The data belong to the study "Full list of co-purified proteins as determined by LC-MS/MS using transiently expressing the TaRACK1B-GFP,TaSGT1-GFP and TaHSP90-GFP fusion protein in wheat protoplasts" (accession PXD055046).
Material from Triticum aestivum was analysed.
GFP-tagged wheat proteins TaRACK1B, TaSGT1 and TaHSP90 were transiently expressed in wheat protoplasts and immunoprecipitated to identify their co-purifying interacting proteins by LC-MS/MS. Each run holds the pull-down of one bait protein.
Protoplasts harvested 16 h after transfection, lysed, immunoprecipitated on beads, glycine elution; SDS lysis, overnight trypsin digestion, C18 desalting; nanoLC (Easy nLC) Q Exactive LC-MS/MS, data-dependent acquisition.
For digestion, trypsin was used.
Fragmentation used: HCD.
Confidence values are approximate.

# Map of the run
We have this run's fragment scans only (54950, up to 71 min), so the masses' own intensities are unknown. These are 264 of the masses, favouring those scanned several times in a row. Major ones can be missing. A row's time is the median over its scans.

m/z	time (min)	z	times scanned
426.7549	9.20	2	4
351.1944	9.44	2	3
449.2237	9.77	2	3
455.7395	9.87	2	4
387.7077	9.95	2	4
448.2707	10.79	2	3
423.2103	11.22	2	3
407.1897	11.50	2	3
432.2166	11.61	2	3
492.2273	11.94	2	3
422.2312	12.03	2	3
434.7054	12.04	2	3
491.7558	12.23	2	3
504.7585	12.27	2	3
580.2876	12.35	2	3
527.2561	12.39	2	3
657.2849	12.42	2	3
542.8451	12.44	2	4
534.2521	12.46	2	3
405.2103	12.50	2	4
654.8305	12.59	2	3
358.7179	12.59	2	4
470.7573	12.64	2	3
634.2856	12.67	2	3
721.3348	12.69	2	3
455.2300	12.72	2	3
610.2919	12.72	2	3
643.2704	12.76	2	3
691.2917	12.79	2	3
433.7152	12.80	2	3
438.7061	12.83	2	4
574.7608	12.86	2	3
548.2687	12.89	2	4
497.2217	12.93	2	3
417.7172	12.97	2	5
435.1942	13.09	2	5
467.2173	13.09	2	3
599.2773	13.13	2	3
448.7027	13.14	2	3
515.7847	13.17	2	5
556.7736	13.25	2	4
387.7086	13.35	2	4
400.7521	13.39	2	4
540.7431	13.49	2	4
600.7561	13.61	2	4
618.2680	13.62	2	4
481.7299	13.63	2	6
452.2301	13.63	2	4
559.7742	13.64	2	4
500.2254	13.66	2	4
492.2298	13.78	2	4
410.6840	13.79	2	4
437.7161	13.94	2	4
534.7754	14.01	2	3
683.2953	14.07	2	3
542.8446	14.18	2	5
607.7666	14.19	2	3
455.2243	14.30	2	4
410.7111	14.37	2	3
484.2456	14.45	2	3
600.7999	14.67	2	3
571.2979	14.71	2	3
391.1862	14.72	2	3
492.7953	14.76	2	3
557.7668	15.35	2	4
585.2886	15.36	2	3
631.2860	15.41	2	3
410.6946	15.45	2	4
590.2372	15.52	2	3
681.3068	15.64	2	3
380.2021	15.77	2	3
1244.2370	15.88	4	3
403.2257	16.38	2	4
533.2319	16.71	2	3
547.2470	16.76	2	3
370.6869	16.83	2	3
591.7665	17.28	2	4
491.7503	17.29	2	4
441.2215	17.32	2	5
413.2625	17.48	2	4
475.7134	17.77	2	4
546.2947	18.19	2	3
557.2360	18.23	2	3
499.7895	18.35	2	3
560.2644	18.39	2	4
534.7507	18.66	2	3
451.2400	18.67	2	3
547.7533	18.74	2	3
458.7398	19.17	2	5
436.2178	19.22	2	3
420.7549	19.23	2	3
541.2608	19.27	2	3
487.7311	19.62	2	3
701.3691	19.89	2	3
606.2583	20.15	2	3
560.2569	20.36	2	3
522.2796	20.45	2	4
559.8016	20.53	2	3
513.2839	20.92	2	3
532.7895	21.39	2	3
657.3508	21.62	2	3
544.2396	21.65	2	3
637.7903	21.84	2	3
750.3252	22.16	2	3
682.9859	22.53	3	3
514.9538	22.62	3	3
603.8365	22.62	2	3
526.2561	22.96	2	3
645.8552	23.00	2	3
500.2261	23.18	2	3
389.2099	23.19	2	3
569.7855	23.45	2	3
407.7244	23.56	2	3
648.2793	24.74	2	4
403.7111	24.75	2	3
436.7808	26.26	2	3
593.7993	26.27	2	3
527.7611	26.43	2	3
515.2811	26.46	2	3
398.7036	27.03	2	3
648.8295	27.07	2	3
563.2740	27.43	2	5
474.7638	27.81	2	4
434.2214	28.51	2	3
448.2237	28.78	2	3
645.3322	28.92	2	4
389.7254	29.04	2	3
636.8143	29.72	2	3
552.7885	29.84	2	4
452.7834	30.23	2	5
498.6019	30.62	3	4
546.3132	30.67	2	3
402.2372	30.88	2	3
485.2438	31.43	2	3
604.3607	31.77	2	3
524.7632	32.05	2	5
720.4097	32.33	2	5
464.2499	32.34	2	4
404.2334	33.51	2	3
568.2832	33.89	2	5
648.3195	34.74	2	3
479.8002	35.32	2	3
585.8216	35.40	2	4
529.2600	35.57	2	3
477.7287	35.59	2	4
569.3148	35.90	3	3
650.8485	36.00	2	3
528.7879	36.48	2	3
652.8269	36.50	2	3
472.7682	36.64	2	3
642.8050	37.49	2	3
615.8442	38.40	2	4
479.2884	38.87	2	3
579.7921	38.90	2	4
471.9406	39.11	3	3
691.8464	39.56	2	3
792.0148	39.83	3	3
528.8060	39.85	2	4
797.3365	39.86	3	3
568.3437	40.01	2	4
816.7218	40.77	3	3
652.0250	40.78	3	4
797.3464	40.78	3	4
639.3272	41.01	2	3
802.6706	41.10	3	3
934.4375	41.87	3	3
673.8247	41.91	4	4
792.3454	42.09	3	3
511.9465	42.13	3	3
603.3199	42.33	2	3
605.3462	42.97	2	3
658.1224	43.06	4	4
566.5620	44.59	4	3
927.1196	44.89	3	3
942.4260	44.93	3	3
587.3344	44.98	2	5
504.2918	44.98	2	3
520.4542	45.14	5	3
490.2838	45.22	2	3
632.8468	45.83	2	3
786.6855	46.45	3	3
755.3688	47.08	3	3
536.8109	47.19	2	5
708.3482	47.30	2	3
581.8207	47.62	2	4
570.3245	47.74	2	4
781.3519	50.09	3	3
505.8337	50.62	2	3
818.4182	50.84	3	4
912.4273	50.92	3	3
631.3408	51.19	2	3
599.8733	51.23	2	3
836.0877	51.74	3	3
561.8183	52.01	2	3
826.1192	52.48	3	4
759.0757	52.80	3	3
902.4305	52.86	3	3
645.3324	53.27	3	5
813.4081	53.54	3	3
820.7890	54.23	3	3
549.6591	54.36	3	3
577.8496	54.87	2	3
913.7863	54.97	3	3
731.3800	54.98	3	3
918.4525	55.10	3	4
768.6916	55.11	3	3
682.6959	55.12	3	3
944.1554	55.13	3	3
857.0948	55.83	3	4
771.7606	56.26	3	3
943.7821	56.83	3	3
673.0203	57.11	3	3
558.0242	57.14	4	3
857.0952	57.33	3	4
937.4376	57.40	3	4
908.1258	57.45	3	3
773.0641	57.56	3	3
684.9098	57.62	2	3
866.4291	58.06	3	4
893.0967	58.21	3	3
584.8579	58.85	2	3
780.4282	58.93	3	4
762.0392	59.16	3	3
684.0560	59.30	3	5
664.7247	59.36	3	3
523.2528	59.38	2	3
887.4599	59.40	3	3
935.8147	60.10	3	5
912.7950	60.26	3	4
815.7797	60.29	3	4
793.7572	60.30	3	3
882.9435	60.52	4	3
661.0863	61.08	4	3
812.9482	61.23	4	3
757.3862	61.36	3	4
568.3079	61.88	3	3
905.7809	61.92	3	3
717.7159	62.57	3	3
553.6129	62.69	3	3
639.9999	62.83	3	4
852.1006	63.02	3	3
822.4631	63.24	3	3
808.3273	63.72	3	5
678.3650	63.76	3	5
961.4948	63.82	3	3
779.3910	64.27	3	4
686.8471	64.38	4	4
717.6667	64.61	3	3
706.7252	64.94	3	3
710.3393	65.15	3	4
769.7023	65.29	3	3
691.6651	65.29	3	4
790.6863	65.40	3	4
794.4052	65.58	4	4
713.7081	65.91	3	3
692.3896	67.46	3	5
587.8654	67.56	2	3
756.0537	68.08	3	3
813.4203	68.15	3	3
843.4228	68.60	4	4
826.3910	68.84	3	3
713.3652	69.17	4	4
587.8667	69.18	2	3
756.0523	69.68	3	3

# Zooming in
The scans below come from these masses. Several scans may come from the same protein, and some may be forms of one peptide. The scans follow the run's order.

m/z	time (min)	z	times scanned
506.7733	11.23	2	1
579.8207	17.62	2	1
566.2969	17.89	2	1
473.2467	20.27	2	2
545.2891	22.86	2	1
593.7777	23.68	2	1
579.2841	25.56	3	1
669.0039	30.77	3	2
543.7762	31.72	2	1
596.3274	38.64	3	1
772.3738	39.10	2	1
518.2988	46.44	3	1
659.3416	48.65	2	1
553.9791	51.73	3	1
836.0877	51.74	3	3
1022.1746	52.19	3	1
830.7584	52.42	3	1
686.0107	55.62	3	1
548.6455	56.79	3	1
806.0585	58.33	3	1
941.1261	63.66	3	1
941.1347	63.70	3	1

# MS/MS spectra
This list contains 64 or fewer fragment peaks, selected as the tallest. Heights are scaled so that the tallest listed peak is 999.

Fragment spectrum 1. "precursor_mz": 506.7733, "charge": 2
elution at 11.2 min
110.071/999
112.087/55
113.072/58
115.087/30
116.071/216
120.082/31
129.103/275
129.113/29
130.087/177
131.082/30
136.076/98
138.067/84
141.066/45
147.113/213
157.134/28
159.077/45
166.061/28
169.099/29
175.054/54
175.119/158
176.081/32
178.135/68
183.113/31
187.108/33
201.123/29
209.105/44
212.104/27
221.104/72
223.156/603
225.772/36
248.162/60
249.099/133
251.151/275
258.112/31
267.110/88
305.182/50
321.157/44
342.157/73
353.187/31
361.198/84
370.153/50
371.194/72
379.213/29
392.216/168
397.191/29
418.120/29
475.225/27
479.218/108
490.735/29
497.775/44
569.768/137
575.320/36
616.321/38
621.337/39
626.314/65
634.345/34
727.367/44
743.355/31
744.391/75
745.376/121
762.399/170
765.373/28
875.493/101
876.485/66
Matched peaks: imm H (110.07) | y(1)-H2O (129.10) | y(1)-NH3 (130.09) | internal GT-CO (131.08) | internal GT-H2O (141.07) | y(1) (147.11) | internal GT (159.08) | internal IS-H2O (183.11) | internal IS (201.12) | a(2) (223.16) | y(2) (248.16) | b(2) (251.15) | y(3) (305.18) | b(3)-H2O (361.20) | internal IQE (371.19) | b(3) (379.21) | y(4) (392.22) | parent-H2O++ (497.78) | y(6)-H2O (616.32) | b(5) (621.34) | y(6) (634.35) | y(7)-H2O (744.39) | y(7)-NH3 (745.38) | y(7) (762.40) | y(8) (875.49)
Interpretation: HIQEISGTK - 70%; or HIQELSGTK - 30%

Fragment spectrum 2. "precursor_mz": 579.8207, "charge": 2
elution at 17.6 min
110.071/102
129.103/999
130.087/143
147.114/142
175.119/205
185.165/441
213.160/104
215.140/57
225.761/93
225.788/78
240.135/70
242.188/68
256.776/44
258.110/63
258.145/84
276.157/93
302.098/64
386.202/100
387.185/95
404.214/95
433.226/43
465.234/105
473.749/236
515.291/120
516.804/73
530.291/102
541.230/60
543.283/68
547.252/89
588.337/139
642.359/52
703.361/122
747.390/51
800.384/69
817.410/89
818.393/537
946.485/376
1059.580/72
Matched peaks: y(1)-H2O (129.10) | y(1)-NH3 (130.09) | y(1) (147.11) | a(2) (185.17) | b(2) (213.16) | internal LK (242.19) | internal QE (258.11) | y(2)-H2O (258.15) | y(2) (276.16) | internal DDA (302.10) | y(3)-H2O (386.20) | y(3)-NH3 (387.19) | y(3) (404.21) | y(8)-NH3++ (465.23) | y(8)++ (473.75) | y(9)++ (530.29) | y(5) (588.34) | y(6) (703.36) | y(7)-H2O (800.38) | y(7) (818.39) | y(8) (946.49) | y(9) (1059.58)
Interpretation: VLKDDAIQEK - 99%

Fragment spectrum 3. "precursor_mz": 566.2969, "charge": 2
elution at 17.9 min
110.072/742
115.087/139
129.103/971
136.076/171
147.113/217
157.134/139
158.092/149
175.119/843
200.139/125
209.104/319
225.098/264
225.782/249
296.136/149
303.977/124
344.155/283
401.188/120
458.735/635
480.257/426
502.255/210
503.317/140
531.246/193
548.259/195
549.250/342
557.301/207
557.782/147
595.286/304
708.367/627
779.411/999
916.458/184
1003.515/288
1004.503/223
Matched peaks: imm H (110.07) | y(1)-NH3 (158.09) | y(1) (175.12) | internal HA (209.10) | internal SH (225.10) | internal SHA (296.14) | y(8)++ (458.74) | y(4) (480.26) | y(9)++ (502.26) | parent-H2O++ (557.30) | parent-NH3++ (557.78) | y(5) (595.29) | y(6) (708.37) | y(7) (779.41) | y(8) (916.46) | y(9) (1003.52)
Interpretation: KSHAIDAFSR - 99%

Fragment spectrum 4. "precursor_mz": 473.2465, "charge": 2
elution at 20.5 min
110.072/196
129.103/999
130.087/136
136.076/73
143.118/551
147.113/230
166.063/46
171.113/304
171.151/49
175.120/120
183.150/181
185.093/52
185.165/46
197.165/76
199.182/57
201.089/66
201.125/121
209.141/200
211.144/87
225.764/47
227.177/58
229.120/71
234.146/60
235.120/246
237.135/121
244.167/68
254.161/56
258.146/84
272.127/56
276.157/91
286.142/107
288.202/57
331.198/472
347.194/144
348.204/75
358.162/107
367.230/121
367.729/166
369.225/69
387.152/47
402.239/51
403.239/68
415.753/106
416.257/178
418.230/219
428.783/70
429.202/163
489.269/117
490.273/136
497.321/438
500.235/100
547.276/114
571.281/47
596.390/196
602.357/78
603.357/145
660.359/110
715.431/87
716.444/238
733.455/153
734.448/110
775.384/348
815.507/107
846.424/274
Matched peaks: y(1)-H2O (129.10) | y(1)-NH3 (130.09) | a(2) (143.12) | y(1) (147.11) | b(2) (171.11) | a(3) (258.15) | internal EAA (272.13) | y(2) (276.16) | b(3) (286.14) | y(3) (347.19) | internal DIE (358.16) | y(4) (418.23) | internal ADIE (429.20) | y(5) (547.28) | y(6) (660.36) | y(7) (775.38) | y(8) (846.42)
Interpretation: VADIEAAEK - 65%; or VADLEAAEK - 30%
Another precursor seems to contribute: KVIISAPSK/2 at m/z 471.80, with y(2) (234.15) | y(3) (331.20) | y(4) (402.24) | y(5) (489.27) | y(6) (602.36)

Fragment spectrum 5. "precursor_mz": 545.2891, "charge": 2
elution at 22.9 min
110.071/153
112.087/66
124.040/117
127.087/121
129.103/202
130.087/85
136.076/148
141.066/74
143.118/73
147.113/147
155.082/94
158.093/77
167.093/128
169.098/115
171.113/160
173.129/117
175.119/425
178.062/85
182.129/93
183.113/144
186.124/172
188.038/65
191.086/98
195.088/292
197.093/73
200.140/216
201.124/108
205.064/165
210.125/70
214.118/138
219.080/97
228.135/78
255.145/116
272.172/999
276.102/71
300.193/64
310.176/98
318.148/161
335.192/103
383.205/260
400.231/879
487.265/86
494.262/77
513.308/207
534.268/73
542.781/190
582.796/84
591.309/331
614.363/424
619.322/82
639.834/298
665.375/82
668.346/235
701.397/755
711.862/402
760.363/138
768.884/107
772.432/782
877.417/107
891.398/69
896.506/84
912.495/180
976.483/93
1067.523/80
Matched peaks: imm R-NH3 (112.09) | a(2) (143.12) | y(1)-NH3 (158.09) | b(2) (171.11) | y(1) (175.12) | internal GM[+15.9949]A (276.10) | b(3) (318.15) | y(4)-NH3 (383.21) | y(4) (400.23) | y(6) (614.36) | y(7) (701.40) | y(8) (772.43) | y(10)-CH4SO (912.50) | y(10) (976.48)
Interpretation: LGM[+15.9949]ASTIPGAR - 99%

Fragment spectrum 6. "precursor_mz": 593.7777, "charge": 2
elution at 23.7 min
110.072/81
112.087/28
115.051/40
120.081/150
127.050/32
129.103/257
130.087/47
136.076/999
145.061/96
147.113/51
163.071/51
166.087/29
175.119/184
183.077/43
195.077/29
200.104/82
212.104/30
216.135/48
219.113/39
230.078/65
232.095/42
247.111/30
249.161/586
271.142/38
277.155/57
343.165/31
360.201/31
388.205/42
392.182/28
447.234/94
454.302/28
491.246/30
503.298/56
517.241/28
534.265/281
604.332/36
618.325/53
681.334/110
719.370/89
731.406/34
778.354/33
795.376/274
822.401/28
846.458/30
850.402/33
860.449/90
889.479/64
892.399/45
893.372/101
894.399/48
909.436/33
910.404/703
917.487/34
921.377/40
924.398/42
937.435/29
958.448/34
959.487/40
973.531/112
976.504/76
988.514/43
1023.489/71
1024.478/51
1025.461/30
Matched peaks: imm R-NH3 (112.09) | imm F (120.08) | internal SG-H2O (127.05) | imm Y (136.08) | internal SG (145.06) | y(1) (175.12) | internal DN (230.08) | internal SSG (232.10) | a(2) (249.16) | b(2) (277.16) | internal IDN (343.17) | y(3) (360.20) | b(3) (392.18) | y(4) (447.23) | y(5)-NH3 (517.24) | y(5) (534.27) | y(6) (681.33) | y(7)-NH3 (778.35) | y(7) (795.38) | y(8)-H2O (892.40) | y(8)-NH3 (893.37) | y(8) (910.40) | y(9) (1023.49)
Interpretation: YIDNFSSGQR - 99%
Another precursor seems to contribute: NPSGLSEGISAR/2 at m/z 594.30, with b(2) (212.10) | y(5) (503.30) | y(7) (719.37) | y(9) (889.48) | y(10) (976.50)

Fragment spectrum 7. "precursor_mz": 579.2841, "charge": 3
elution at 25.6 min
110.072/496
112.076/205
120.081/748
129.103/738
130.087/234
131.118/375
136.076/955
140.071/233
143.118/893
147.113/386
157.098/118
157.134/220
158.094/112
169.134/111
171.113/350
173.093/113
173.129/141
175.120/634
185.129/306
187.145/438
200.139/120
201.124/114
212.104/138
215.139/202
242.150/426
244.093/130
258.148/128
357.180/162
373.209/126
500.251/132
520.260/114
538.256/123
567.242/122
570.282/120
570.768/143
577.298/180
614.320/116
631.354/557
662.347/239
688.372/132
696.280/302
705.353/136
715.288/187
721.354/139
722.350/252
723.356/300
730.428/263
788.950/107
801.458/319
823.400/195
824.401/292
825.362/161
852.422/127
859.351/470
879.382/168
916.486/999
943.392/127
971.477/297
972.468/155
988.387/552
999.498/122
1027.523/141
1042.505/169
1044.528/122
Matched peaks: imm H (110.07) | imm F (120.08) | y(1)-NH3 (158.09) | y(1) (175.12) | b(2) (212.10) | y(8)++ (500.25) | y(5) (577.30) | y(12)++ (662.35) | y(6) (705.35) | y(7) (852.42) | y(8) (999.50)
Interpretation: NPNSPGGLFFQHAGHR - 99%
Another precursor seems to contribute: LQDAVSQGLAR/2 at m/z 579.32, with b(2) (242.15) | b(3) (357.18) | b(6) (614.32) | y(6) (631.35) | y(7) (730.43) | y(8) (801.46) | y(9) (916.49)

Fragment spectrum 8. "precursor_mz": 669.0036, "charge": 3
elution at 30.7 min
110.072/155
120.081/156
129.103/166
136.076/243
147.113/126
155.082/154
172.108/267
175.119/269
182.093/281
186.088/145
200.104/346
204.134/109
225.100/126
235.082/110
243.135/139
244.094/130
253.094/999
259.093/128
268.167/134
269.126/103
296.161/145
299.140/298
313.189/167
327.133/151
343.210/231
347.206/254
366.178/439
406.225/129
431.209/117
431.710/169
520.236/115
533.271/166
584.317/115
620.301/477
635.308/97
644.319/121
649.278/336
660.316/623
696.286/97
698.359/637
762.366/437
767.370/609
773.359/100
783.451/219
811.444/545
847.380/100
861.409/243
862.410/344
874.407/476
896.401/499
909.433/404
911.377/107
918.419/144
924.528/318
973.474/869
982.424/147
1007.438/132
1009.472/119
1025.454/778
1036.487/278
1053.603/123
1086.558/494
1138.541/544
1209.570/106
Matched peaks: y(1)-H2O (129.10) | y(1) (147.11) | b(7)++ (406.23) | b(5) (584.32) | y(6) (696.29) | b(6) (698.36) | a(7) (783.45) | b(7) (811.44) | y(8)-CH4SO (847.38) | y(8) (911.38) | y(9)-CH4SO (918.42) | b(8) (924.53) | y(9) (982.42)
Interpretation: RIENANILVANTAM[+15.9949]DTDK - 90%
Another precursor seems to contribute: GGADQFIEESER/2 at m/z 669.30, with y(1) (175.12) | b(3) (186.09) | y(4) (520.24) | y(5) (649.28) | y(6) (762.37) | y(7) (909.43)

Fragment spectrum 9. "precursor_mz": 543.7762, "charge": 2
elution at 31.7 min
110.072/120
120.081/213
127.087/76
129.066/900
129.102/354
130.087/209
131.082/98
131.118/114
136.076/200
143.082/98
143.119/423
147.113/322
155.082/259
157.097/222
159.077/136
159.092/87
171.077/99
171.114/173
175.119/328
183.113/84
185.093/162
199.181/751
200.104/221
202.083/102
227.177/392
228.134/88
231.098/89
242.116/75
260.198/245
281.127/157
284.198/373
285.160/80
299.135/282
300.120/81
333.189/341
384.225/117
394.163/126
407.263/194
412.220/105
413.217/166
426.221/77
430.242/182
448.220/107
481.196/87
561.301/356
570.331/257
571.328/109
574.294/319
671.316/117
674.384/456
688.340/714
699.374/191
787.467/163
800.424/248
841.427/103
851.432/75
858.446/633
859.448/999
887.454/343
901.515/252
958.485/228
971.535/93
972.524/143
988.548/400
Matched peaks: imm F (120.08) | b(2) (129.07) | y(1)-H2O (129.10) | y(1)-NH3 (130.09) | imm Y (136.08) | y(1) (147.11) | b(3) (200.10) | y(2) (260.20) | internal TEY (394.16) | y(3) (407.26) | internal STEY (481.20) | y(4) (570.33) | y(5) (699.37) | y(6) (800.42) | y(7) (887.45) | y(8) (958.49)
Interpretation: GAASTEYFLK - 99%
Another precursor seems to contribute: LLGINGSPASR/2 at m/z 542.81, with y(1) (175.12) | b(2) (227.18) | b(3) (284.20) | y(3) (333.19) | y(4) (430.24) | y(6) (574.29) | y(7) (688.34) | y(9) (858.45) | y(10) (971.54)

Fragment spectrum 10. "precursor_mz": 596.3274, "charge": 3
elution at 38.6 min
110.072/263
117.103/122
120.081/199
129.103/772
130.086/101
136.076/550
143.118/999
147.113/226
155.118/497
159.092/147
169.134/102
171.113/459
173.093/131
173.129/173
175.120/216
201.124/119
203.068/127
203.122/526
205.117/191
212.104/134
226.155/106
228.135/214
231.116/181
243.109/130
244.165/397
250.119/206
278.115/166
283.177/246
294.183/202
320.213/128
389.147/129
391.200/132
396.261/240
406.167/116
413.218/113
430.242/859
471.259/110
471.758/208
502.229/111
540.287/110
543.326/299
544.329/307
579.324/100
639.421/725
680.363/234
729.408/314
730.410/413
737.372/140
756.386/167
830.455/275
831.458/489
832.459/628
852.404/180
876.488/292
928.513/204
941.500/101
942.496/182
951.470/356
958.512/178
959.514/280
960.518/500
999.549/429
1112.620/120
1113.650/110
Matched peaks: y(1)-H2O (129.10) | y(1)-NH3 (130.09) | imm Y (136.08) | a(2) (143.12) | y(1) (147.11) | b(2) (171.11) | y(2)-H2O (226.16) | y(2) (244.17) | internal PGK (283.18) | y(6)++ (320.21) | internal NYI (391.20) | internal PGKL (396.26) | y(6) (639.42) | y(9) (928.51) | y(10) (999.55)
Interpretation: GLVQNYIASSDPGKLPK - 90%
Another precursor seems to contribute: VMQTWLPASR/2 at m/z 594.81, with y(1) (175.12) | b(2) (231.12) | y(4) (430.24) | y(5) (543.33) | y(6) (729.41) | y(7) (830.46) | y(8) (958.51)

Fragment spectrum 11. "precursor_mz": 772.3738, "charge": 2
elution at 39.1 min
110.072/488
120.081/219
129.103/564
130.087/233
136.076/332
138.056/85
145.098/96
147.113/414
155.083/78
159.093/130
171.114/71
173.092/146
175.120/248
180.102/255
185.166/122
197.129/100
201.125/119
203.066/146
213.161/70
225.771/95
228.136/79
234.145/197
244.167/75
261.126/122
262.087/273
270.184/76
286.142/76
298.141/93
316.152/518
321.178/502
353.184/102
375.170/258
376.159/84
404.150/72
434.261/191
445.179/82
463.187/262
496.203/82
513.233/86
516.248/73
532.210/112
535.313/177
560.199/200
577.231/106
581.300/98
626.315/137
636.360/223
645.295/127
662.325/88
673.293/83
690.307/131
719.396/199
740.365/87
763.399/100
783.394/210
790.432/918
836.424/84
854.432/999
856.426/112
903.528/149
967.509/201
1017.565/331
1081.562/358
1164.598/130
Matched peaks: y(1)-H2O (129.10) | y(1)-NH3 (130.09) | y(1) (147.11) | internal LS (201.13) | b(2) (203.07) | internal NI (228.14) | y(2) (234.15) | internal LM[+15.9949] (261.13) | internal M[+15.9949]N (262.09) | b(3)-H2O (298.14) | b(3) (316.15) | y(3) (321.18) | internal LM[+15.9949]N (375.17) | y(4) (434.26) | b(4)-H2O (445.18) | b(4) (463.19) | b(5)-CH4SO (513.23) | y(5) (535.31) | b(5)-NH3 (560.20) | b(5) (577.23) | b(6)-CH4SO (626.32) | y(6) (636.36) | b(6)-NH3 (673.29) | b(6) (690.31) | y(7)-CH4SO (719.40) | y(7) (783.39) | y(8)-CH4SO (790.43) | y(8)-H2O (836.42) | y(8) (854.43) | y(9) (967.51) | y(10)-CH4SO (1017.57) | y(10) (1081.56) | y(11)-CH4SO (1164.60)
Interpretation: SDLM[+15.9949]NIAM[+15.9949]TTLSSK - 99%

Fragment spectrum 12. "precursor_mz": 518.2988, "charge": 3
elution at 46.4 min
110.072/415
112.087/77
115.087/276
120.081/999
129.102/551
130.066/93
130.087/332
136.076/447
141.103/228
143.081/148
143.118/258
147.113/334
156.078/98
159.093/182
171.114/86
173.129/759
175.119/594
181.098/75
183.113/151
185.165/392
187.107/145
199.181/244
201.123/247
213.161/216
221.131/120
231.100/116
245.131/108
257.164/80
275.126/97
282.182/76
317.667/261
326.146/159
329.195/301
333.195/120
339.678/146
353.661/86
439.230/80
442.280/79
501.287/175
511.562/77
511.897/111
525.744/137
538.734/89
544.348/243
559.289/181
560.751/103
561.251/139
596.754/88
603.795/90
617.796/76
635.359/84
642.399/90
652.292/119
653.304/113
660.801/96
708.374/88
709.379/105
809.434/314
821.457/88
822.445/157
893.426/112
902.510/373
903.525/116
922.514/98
Matched peaks: imm H (110.07) | imm R-NH3 (112.09) | imm Y (136.08) | y(1) (175.12) | a(2) (185.17) | b(2) (213.16) | b(3)-H2O (282.18) | internal STH (326.15) | y(3) (329.20) | internal LSTH (439.23) | y(4) (442.28) | y(6) (642.40) | y(8) (902.51)
Interpretation: VLSTHLPYSLLPGR - 90%

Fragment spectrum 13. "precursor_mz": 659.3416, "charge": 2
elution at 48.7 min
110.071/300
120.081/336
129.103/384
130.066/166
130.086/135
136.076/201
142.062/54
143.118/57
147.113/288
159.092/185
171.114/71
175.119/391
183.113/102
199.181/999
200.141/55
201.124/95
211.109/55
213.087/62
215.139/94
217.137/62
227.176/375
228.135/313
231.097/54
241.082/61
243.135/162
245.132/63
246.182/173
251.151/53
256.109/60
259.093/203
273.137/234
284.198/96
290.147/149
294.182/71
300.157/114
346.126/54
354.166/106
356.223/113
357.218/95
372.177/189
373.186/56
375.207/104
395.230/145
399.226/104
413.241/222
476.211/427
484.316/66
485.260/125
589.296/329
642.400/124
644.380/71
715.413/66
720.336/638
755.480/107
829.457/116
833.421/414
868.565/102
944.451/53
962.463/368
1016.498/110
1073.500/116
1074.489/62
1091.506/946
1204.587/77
Matched peaks: internal IG-CO (143.12) | internal IG (171.11) | y(1) (175.12) | a(2) (199.18) | internal IE-CO (215.14) | internal IM-CO (217.14) | b(2) (227.18) | internal EE-CO (231.10) | internal EE-H2O (241.08) | internal IE (243.14) | internal IM (245.13) | internal EE (259.09) | y(2) (290.15) | internal IGE (300.16) | internal IEE-H2O (354.17) | internal IEE (372.18) | y(4) (476.21) | b(4) (485.26) | y(5) (589.30) | y(6) (720.34) | y(7) (833.42) | y(8)-H2O (944.45) | y(8) (962.46) | y(9)-H2O (1073.50) | y(9)-NH3 (1074.49) | y(9) (1091.51) | y(10) (1204.59)
Interpretation: LIEEIMIGEDR - 99%

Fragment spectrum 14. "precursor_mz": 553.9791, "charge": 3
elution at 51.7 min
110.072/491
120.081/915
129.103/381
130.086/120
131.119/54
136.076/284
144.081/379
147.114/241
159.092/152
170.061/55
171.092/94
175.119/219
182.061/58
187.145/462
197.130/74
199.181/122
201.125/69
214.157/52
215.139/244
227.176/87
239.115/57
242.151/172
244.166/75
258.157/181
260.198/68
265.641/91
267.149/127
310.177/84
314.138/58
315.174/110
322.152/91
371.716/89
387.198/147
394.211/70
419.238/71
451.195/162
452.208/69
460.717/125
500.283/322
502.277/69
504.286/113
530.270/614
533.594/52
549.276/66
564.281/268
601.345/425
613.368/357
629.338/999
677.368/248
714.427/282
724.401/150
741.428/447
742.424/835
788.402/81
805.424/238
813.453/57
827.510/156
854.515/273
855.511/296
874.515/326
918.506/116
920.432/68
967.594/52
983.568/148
Matched peaks: y(1) (175.12) | y(2)-CH4SO (258.16) | b(5)++ (265.64) | b(6)++ (315.17) | y(2) (322.15) | b(7)++ (371.72) | y(3)-CH4SO (387.20) | y(6)-H2O++ (394.21) | y(3) (451.20) | y(4)-CH4SO (500.28) | a(5) (502.28) | b(5) (530.27) | y(4) (564.28) | a(6) (601.35) | y(5)-CH4SO (613.37) | b(6) (629.34) | y(5) (677.37) | a(7) (714.43) | y(6)-CH4SO (741.43) | b(7) (742.42) | y(6)-NH3 (788.40) | y(6) (805.42) | a(8) (827.51) | y(7)-CH4SO (854.52) | b(8) (855.51) | y(7) (918.51) | y(8)-CH4SO (967.59) | b(9) (983.57)
Interpretation: RSTGQVLLQLLEM[+15.9949]R - 99%

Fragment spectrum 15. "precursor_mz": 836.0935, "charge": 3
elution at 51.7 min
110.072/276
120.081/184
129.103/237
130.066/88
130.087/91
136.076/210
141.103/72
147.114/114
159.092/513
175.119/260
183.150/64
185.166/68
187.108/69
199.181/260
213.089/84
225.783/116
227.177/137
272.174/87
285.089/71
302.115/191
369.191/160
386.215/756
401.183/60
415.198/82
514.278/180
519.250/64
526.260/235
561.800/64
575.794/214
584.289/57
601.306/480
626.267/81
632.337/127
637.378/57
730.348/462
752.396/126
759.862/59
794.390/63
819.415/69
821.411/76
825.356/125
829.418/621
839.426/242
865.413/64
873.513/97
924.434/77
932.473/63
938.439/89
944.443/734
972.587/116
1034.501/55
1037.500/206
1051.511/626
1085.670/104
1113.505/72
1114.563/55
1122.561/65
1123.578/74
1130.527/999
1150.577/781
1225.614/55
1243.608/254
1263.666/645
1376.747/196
Matched peaks: imm H (110.07) | imm W (159.09) | y(1) (175.12) | a(2) (199.18) | internal PD (213.09) | b(2) (227.18) | internal WD (302.12) | y(3)-NH3 (369.19) | y(3) (386.22) | internal WDV (401.18) | internal IWD (415.20) | y(4) (514.28) | b(10)++ (526.26) | b(11)++ (575.79) | y(5)-NH3 (584.29) | y(5) (601.31) | b(12)++ (632.34) | b(6) (637.38) | y(6) (730.35) | b(7) (752.40) | b(8)-H2O (821.41) | y(7) (829.42) | b(8) (839.43) | y(8) (944.44) | b(10) (1051.51) | y(9)-NH3 (1113.51) | y(9) (1130.53) | b(11) (1150.58) | y(10)-H2O (1225.61) | y(10) (1243.61) | b(12) (1263.67) | b(13) (1376.75)
Interpretation: IIATHTDSPDVLIWDVESQPNR - 99%

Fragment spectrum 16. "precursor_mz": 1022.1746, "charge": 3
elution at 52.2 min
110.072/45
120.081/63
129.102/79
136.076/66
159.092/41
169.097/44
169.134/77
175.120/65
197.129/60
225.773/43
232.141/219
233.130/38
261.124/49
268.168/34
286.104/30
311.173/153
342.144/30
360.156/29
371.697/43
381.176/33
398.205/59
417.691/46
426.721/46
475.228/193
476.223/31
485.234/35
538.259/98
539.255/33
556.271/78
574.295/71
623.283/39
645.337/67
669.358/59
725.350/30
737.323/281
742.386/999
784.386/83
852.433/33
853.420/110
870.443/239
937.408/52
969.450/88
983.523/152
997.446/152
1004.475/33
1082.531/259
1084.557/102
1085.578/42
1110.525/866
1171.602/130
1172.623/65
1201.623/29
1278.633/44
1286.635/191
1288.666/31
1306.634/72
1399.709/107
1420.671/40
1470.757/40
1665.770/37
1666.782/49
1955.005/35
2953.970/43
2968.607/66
Matched peaks: imm Y (136.08) | internal PA (169.10) | internal PV-CO (169.13) | y(1) (175.12) | internal PV (197.13) | y(2) (232.14) | internal PY-CO (233.13) | internal PY (261.12) | internal PAV (268.17) | internal PVN (311.17) | b(3)-NH3 (342.14) | b(6)-H2O++ (360.16) | y(8)++ (371.70) | internal PVNS (398.21) | b(7)++ (417.69) | y(9)-H2O++ (426.72) | y(5) (475.23) | internal PVNSS (485.23) | internal PVNSSA (556.27) | y(6) (574.30) | b(5) (623.28) | y(7) (645.34) | y(8)-NH3 (725.35) | b(6) (737.32) | y(8) (742.39) | y(9)-H2O (852.43) | y(9)-NH3 (853.42) | y(9) (870.44) | a(8) (969.45) | y(10) (983.52) | b(8) (997.45) | a(9) (1082.53) | y(11) (1084.56) | b(9) (1110.53) | y(12) (1171.60) | y(13) (1286.64) | b(11) (1306.63) | y(14) (1399.71) | b(12) (1420.67) | y(15) (1470.76) | b(15) (1665.77) | b(15) 13C (1666.78) | y(20) (1955.01)
Interpretation: SRDYTNPYLPVNSSAIDSTLQPAVGADGR - 99%

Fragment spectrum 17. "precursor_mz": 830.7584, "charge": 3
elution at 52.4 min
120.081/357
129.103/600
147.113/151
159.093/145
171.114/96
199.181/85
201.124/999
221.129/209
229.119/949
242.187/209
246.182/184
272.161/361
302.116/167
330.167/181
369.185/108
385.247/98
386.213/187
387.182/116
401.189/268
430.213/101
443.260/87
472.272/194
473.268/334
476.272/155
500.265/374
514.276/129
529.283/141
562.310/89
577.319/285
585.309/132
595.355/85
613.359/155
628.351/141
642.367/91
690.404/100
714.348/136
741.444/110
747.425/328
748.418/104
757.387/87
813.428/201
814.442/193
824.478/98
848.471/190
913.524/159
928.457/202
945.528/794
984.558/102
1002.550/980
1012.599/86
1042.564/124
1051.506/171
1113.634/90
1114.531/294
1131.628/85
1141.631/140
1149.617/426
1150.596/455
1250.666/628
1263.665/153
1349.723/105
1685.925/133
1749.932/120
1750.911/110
Matched peaks: imm W (159.09) | a(2) (199.18) | y(3)-NH3 (369.19) | y(3) (386.21) | y(4) (514.28) | y(5) (585.31) | y(6) (714.35) | y(7) (813.43) | y(8) (928.46) | b(10) (1051.51) | y(9) (1114.53) | b(11) (1150.60) | b(12) (1263.67)
Interpretation: IIATHTDSPDVLIWDVEAQPNR - 90%
Another precursor seems to contribute: VETGVLKPGM[+15.9949]LVTFGPTGLTTEVK/3 at m/z 830.79, with y(1) (147.11) | b(2) (229.12) | y(2) (246.18) | b(3) (330.17) | y(4) (476.27) | y(5) (577.32) | y(6) (690.40) | y(7) (747.43) | y(8) (848.47) | y(9) (945.53) | y(10) (1002.55) | b(11) (1141.63) | y(11) (1149.62) | y(12) (1250.67)

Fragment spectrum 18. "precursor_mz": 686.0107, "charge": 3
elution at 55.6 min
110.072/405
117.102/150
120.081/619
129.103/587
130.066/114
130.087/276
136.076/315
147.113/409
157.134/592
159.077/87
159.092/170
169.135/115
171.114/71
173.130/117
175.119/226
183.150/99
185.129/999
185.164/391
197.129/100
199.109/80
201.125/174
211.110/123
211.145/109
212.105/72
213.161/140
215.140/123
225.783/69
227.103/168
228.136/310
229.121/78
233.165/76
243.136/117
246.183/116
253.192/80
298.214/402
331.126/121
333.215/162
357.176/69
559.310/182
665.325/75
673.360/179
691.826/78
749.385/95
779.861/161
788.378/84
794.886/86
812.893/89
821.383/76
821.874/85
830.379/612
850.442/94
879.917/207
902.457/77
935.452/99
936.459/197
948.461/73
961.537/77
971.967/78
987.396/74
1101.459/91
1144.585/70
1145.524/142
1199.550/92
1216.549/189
Matched peaks: -
Interpretation: not identified

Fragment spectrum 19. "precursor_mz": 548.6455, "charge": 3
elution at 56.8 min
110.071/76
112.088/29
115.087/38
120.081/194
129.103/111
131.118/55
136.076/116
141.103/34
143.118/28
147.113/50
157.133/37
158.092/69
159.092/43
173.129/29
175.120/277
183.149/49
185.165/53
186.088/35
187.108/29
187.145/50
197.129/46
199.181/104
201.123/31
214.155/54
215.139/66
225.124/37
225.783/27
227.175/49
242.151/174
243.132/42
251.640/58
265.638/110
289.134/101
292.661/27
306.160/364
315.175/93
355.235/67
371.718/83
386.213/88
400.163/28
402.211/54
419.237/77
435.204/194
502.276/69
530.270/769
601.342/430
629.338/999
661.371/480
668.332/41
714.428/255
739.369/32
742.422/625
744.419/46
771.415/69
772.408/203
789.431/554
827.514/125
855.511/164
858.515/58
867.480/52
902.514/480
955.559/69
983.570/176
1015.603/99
Compared with scan 14, this peptide measures about 16.00 Da lighter. Shared peaks include that scan's b(5)++, b(6), b(6)++, b(7), b(7)++, b(8), b(9) and y(1). Moved by the same mass: that scan's y(3) to 435.20, y(5) to 661.37, y(6) to 789.43, y(7) to 902.51.
Matched peaks: imm R-NH3 (112.09) | y(1)-NH3 (158.09) | y(1) (175.12) | internal GQ (186.09) | internal LL-CO (199.18) | internal LQ-CO (214.16) | internal LE-CO (215.14) | internal LE-H2O (225.12) | internal LL (227.18) | internal LQ (242.15) | internal LE (243.13) | b(5)++ (265.64) | y(2)-NH3 (289.13) | y(2) (306.16) | b(6)++ (315.18) | internal LLQ (355.24) | b(7)++ (371.72) | y(6)-H2O++ (386.21) | b(4) (402.21) | y(3) (435.20) | a(5) (502.28) | b(5) (530.27) | a(6) (601.34) | b(6) (629.34) | y(5) (661.37) | a(7) (714.43) | b(7) (742.42) | y(13)++ (744.42) | y(6)-H2O (771.42) | y(6)-NH3 (772.41) | y(6) (789.43) | a(8) (827.51) | b(8) (855.51) | y(7) (902.51) | b(9) (983.57) | y(8) (1015.60)
Interpretation: RSTGQVLLQLLEMR - 99%

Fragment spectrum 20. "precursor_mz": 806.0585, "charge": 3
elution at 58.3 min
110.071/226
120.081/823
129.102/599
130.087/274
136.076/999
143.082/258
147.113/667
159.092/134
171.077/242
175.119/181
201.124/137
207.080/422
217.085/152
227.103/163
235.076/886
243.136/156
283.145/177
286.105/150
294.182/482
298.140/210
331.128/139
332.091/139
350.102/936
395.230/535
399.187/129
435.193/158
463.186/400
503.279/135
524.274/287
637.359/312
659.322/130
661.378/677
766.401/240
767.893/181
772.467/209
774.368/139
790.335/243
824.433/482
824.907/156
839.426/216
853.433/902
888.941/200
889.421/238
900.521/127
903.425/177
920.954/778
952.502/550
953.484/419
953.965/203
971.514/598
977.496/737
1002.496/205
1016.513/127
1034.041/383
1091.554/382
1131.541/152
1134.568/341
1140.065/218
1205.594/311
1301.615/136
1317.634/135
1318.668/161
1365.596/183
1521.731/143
Matched peaks: imm F (120.08) | y(1)-H2O (129.10) | y(1)-NH3 (130.09) | imm Y (136.08) | y(1) (147.11) | b(2)-CH4SO (171.08) | a(2) (207.08) | internal PE (227.10) | b(2) (235.08) | internal EL (243.14) | b(3)-CH4SO (286.11) | y(2) (294.18) | b(3)-H2O (332.09) | b(3) (350.10) | y(3) (395.23) | b(4)-CH4SO (399.19) | a(4) (435.19) | b(4) (463.19) | y(4) (524.27) | y(5) (637.36) | y(6) (766.40) | y(14)++ (839.43) | y(7) (853.43) | y(15)++ (920.95) | y(8) (952.50) | y(16)++ (977.50) | y(17)++ (1034.04) | y(18)++ (1091.55) | b(11) (1365.60) | y(13) (1521.73)
Interpretation: M[+15.9949]SDLIYRPEDEVVSELETFK - 99%

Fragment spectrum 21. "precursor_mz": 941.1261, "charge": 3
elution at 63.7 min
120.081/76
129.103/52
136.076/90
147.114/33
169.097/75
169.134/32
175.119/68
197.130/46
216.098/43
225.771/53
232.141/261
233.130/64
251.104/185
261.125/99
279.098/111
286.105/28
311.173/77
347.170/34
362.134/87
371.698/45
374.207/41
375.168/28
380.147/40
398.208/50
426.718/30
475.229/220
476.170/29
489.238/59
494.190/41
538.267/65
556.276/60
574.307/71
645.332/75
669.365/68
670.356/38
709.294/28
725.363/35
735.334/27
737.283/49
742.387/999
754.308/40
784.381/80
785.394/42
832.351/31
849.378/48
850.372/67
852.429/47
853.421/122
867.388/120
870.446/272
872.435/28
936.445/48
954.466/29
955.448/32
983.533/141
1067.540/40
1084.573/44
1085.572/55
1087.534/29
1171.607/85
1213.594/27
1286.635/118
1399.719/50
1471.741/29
Compared with scan 16, the neutral mass is about 243.15 Da lighter. Recurring here: scan 16's y(8), y(8)++, y(9), y(10), y(11), y(12), y(13) and y(14). Shifted by that mass: that scan's b(5) to 380.15 (b(3) here), b(6) to 494.19 (b(4) here), b(8) to 754.31 (b(6) here), b(9) to 867.39 (b(7) here).
Matched peaks: imm Y (136.08) | internal PA (169.10) | internal PV-CO (169.13) | y(1) (175.12) | internal PV (197.13) | internal TN (216.10) | y(2) (232.14) | internal PY-CO (233.13) | a(2) (251.10) | internal PY (261.13) | b(2) (279.10) | internal PVN (311.17) | y(3) (347.17) | b(3)-H2O (362.13) | y(8)++ (371.70) | internal PYL (374.21) | internal NPY (375.17) | b(3) (380.15) | internal PVNS (398.21) | y(9)-H2O++ (426.72) | y(5) (475.23) | b(4) (494.19) | y(6)-H2O (556.28) | y(7) (645.33) | y(8)-NH3 (725.36) | b(6)-NH3 (737.28) | y(8) (742.39) | b(6) (754.31) | b(7)-H2O (849.38) | b(7)-NH3 (850.37) | y(9)-H2O (852.43) | y(9)-NH3 (853.42) | b(7) (867.39) | y(9) (870.45) | y(10) (983.53) | y(11)-NH3 (1067.54) | y(11) (1084.57) | y(11) 13C (1085.57) | y(12) (1171.61) | y(13) (1286.64) | y(14) (1399.72)
Interpretation: DYTNPYLPVNSSAIDSTLQPAVGADGR - 99%

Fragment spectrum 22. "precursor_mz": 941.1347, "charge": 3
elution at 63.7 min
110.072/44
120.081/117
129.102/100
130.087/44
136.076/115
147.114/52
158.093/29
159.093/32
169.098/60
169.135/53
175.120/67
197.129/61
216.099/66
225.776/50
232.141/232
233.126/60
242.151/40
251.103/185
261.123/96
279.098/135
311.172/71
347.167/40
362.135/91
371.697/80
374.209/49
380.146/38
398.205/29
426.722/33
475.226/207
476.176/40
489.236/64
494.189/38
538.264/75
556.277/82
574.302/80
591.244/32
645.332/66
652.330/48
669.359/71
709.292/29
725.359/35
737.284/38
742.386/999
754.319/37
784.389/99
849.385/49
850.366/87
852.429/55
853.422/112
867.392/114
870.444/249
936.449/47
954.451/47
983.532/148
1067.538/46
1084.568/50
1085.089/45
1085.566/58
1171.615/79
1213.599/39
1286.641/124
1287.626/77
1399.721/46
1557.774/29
The same precursor as scan 21 and at about the same time. Shared peaks include that scan's y(8), y(8)++, y(9), y(10), y(11), y(12), y(13) and y(14).
Matched peaks: imm Y (136.08) | y(1)-NH3 (158.09) | internal PA (169.10) | internal PV-CO (169.14) | y(1) (175.12) | internal PV (197.13) | internal TN (216.10) | y(2) (232.14) | internal LQ (242.15) | a(2) (251.10) | internal PY (261.12) | b(2) (279.10) | internal PVN (311.17) | y(3) (347.17) | b(3)-H2O (362.14) | y(8)++ (371.70) | internal PYL (374.21) | b(3) (380.15) | internal PVNS (398.21) | y(9)-H2O++ (426.72) | y(5) (475.23) | b(4)-H2O (476.18) | b(4) (494.19) | y(6)-H2O (556.28) | y(6) (574.30) | b(5) (591.24) | y(7) (645.33) | y(8)-NH3 (725.36) | b(6)-NH3 (737.28) | y(8) (742.39) | b(7)-H2O (849.39) | b(7)-NH3 (850.37) | y(9)-H2O (852.43) | y(9)-NH3 (853.42) | b(7) (867.39) | y(9) (870.44) | y(10) (983.53) | y(11)-NH3 (1067.54) | y(11) (1084.57) | y(11) 13C (1085.57) | y(12) (1171.62) | y(13) (1286.64) | y(14) (1399.72) | y(16) (1557.77)
Interpretation: DYTNPYLPVNSSAIDSTLQPAVGADGR - 90%

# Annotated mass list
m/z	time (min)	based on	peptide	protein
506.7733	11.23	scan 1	HIQEISGTK (I or L uncertain)	-
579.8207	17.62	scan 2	VLKDDAIQEK	T-complex protein 1 subunit beta (A0A9R1HL64)
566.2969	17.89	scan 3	KSHAIDAFSR	T-complex protein 1 subunit beta (A0A9R1HL64)
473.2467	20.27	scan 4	VADIEAAEK (I or L uncertain)	T-complex protein 1 subunit beta (A0A9R1HL64)
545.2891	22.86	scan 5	LGM[+15.9949]ASTIPGAR	rps4
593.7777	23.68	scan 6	YIDNFSSGQR	DNA/pantothenate metabolism flavoprotein C-terminal domain-containing protein (A0A9R1N2V6)
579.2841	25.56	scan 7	NPNSPGGLFFQHAGHR	Histone-binding protein RBBP4-like N-terminal domain-containing protein (A0A3B6EH94)
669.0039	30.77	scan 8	RIENANILVANTAM[+15.9949]DTDK	T-complex protein 1 subunit beta (A0A9R1HL64)
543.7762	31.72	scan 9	GAASTEYFLK	DNA/pantothenate metabolism flavoprotein C-terminal domain-containing protein (A0A9R1N2V6)
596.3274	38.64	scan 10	GLVQNYIASSDPGKLPK	rps4
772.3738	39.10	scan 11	SDLM[+15.9949]NIAM[+15.9949]TTLSSK	T-complex protein 1 subunit beta (A0A9R1HL64)
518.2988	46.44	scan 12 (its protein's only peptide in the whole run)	VLSTHLPYSLLPGR	Sulfotransferase (A0A9R1MEF7) (rests on one peptide)
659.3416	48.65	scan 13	LIEEIMIGEDR	T-complex protein 1 subunit beta (A0A9R1HL64)
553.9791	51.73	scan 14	RSTGQVLLQLLEM[+15.9949]R	rps4
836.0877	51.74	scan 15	IIATHTDSPDVLIWDVESQPNR	Histone-binding protein RBBP4-like N-terminal domain-containing protein (A0A3B6EH94)
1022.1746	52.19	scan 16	SRDYTNPYLPVNSSAIDSTLQPAVGADGR	RRM domain-containing protein (A0A3B6JHV2)
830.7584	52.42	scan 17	IIATHTDSPDVLIWDVEAQPNR	a variant or close relative of Histone-binding protein RBBP4-like N-terminal domain-containing protein (A0A3B6EH94)
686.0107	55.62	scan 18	no label	-
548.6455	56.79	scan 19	RSTGQVLLQLLEMR	rps4
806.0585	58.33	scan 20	M[+15.9949]SDLIYRPEDEVVSELETFK	Histone-binding protein RBBP4-like N-terminal domain-containing protein (A0A3B6EH94)
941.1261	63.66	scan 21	DYTNPYLPVNSSAIDSTLQPAVGADGR	RRM domain-containing protein (A0A3B6JHV2)
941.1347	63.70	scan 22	DYTNPYLPVNSSAIDSTLQPAVGADGR	RRM domain-containing protein (A0A3B6JHV2)

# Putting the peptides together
- Scans 2, 3, 4, 8, 11 and 13: 6 peptides of T-complex protein 1 subunit beta (CFC21_073021, A0A9R1HL64). These scans cover residues 10-19, 156-169, 230-247, 263-271, 347-357 and 431-440 of its 531 residues.
- Scans 5, 10, 14 and 19: 3 peptides of Small ribosomal subunit protein uS4c (rps4, Q95H61). These scans cover residues 77-90, 98-108 and 146-162 of its 201 residues.
- Scans 6 and 9: 2 peptides of DNA/pantothenate metabolism flavoprotein C-terminal domain-containing protein (CFC21_100378, A0A9R1N2V6). These scans cover residues 84-103 of its 335 residues.
- Scans 7, 15, 17 and 20: 4 peptides of Histone-binding protein RBBP4-like N-terminal domain-containing protein (LOC123061746, A0A3B6EH94) or of its close relatives.
- Scans 16, 21 and 22: 2 peptides of RRM domain-containing protein (LOC123097400, A0A3B6JHV2). These scans cover residues 212-240 of its 500 residues.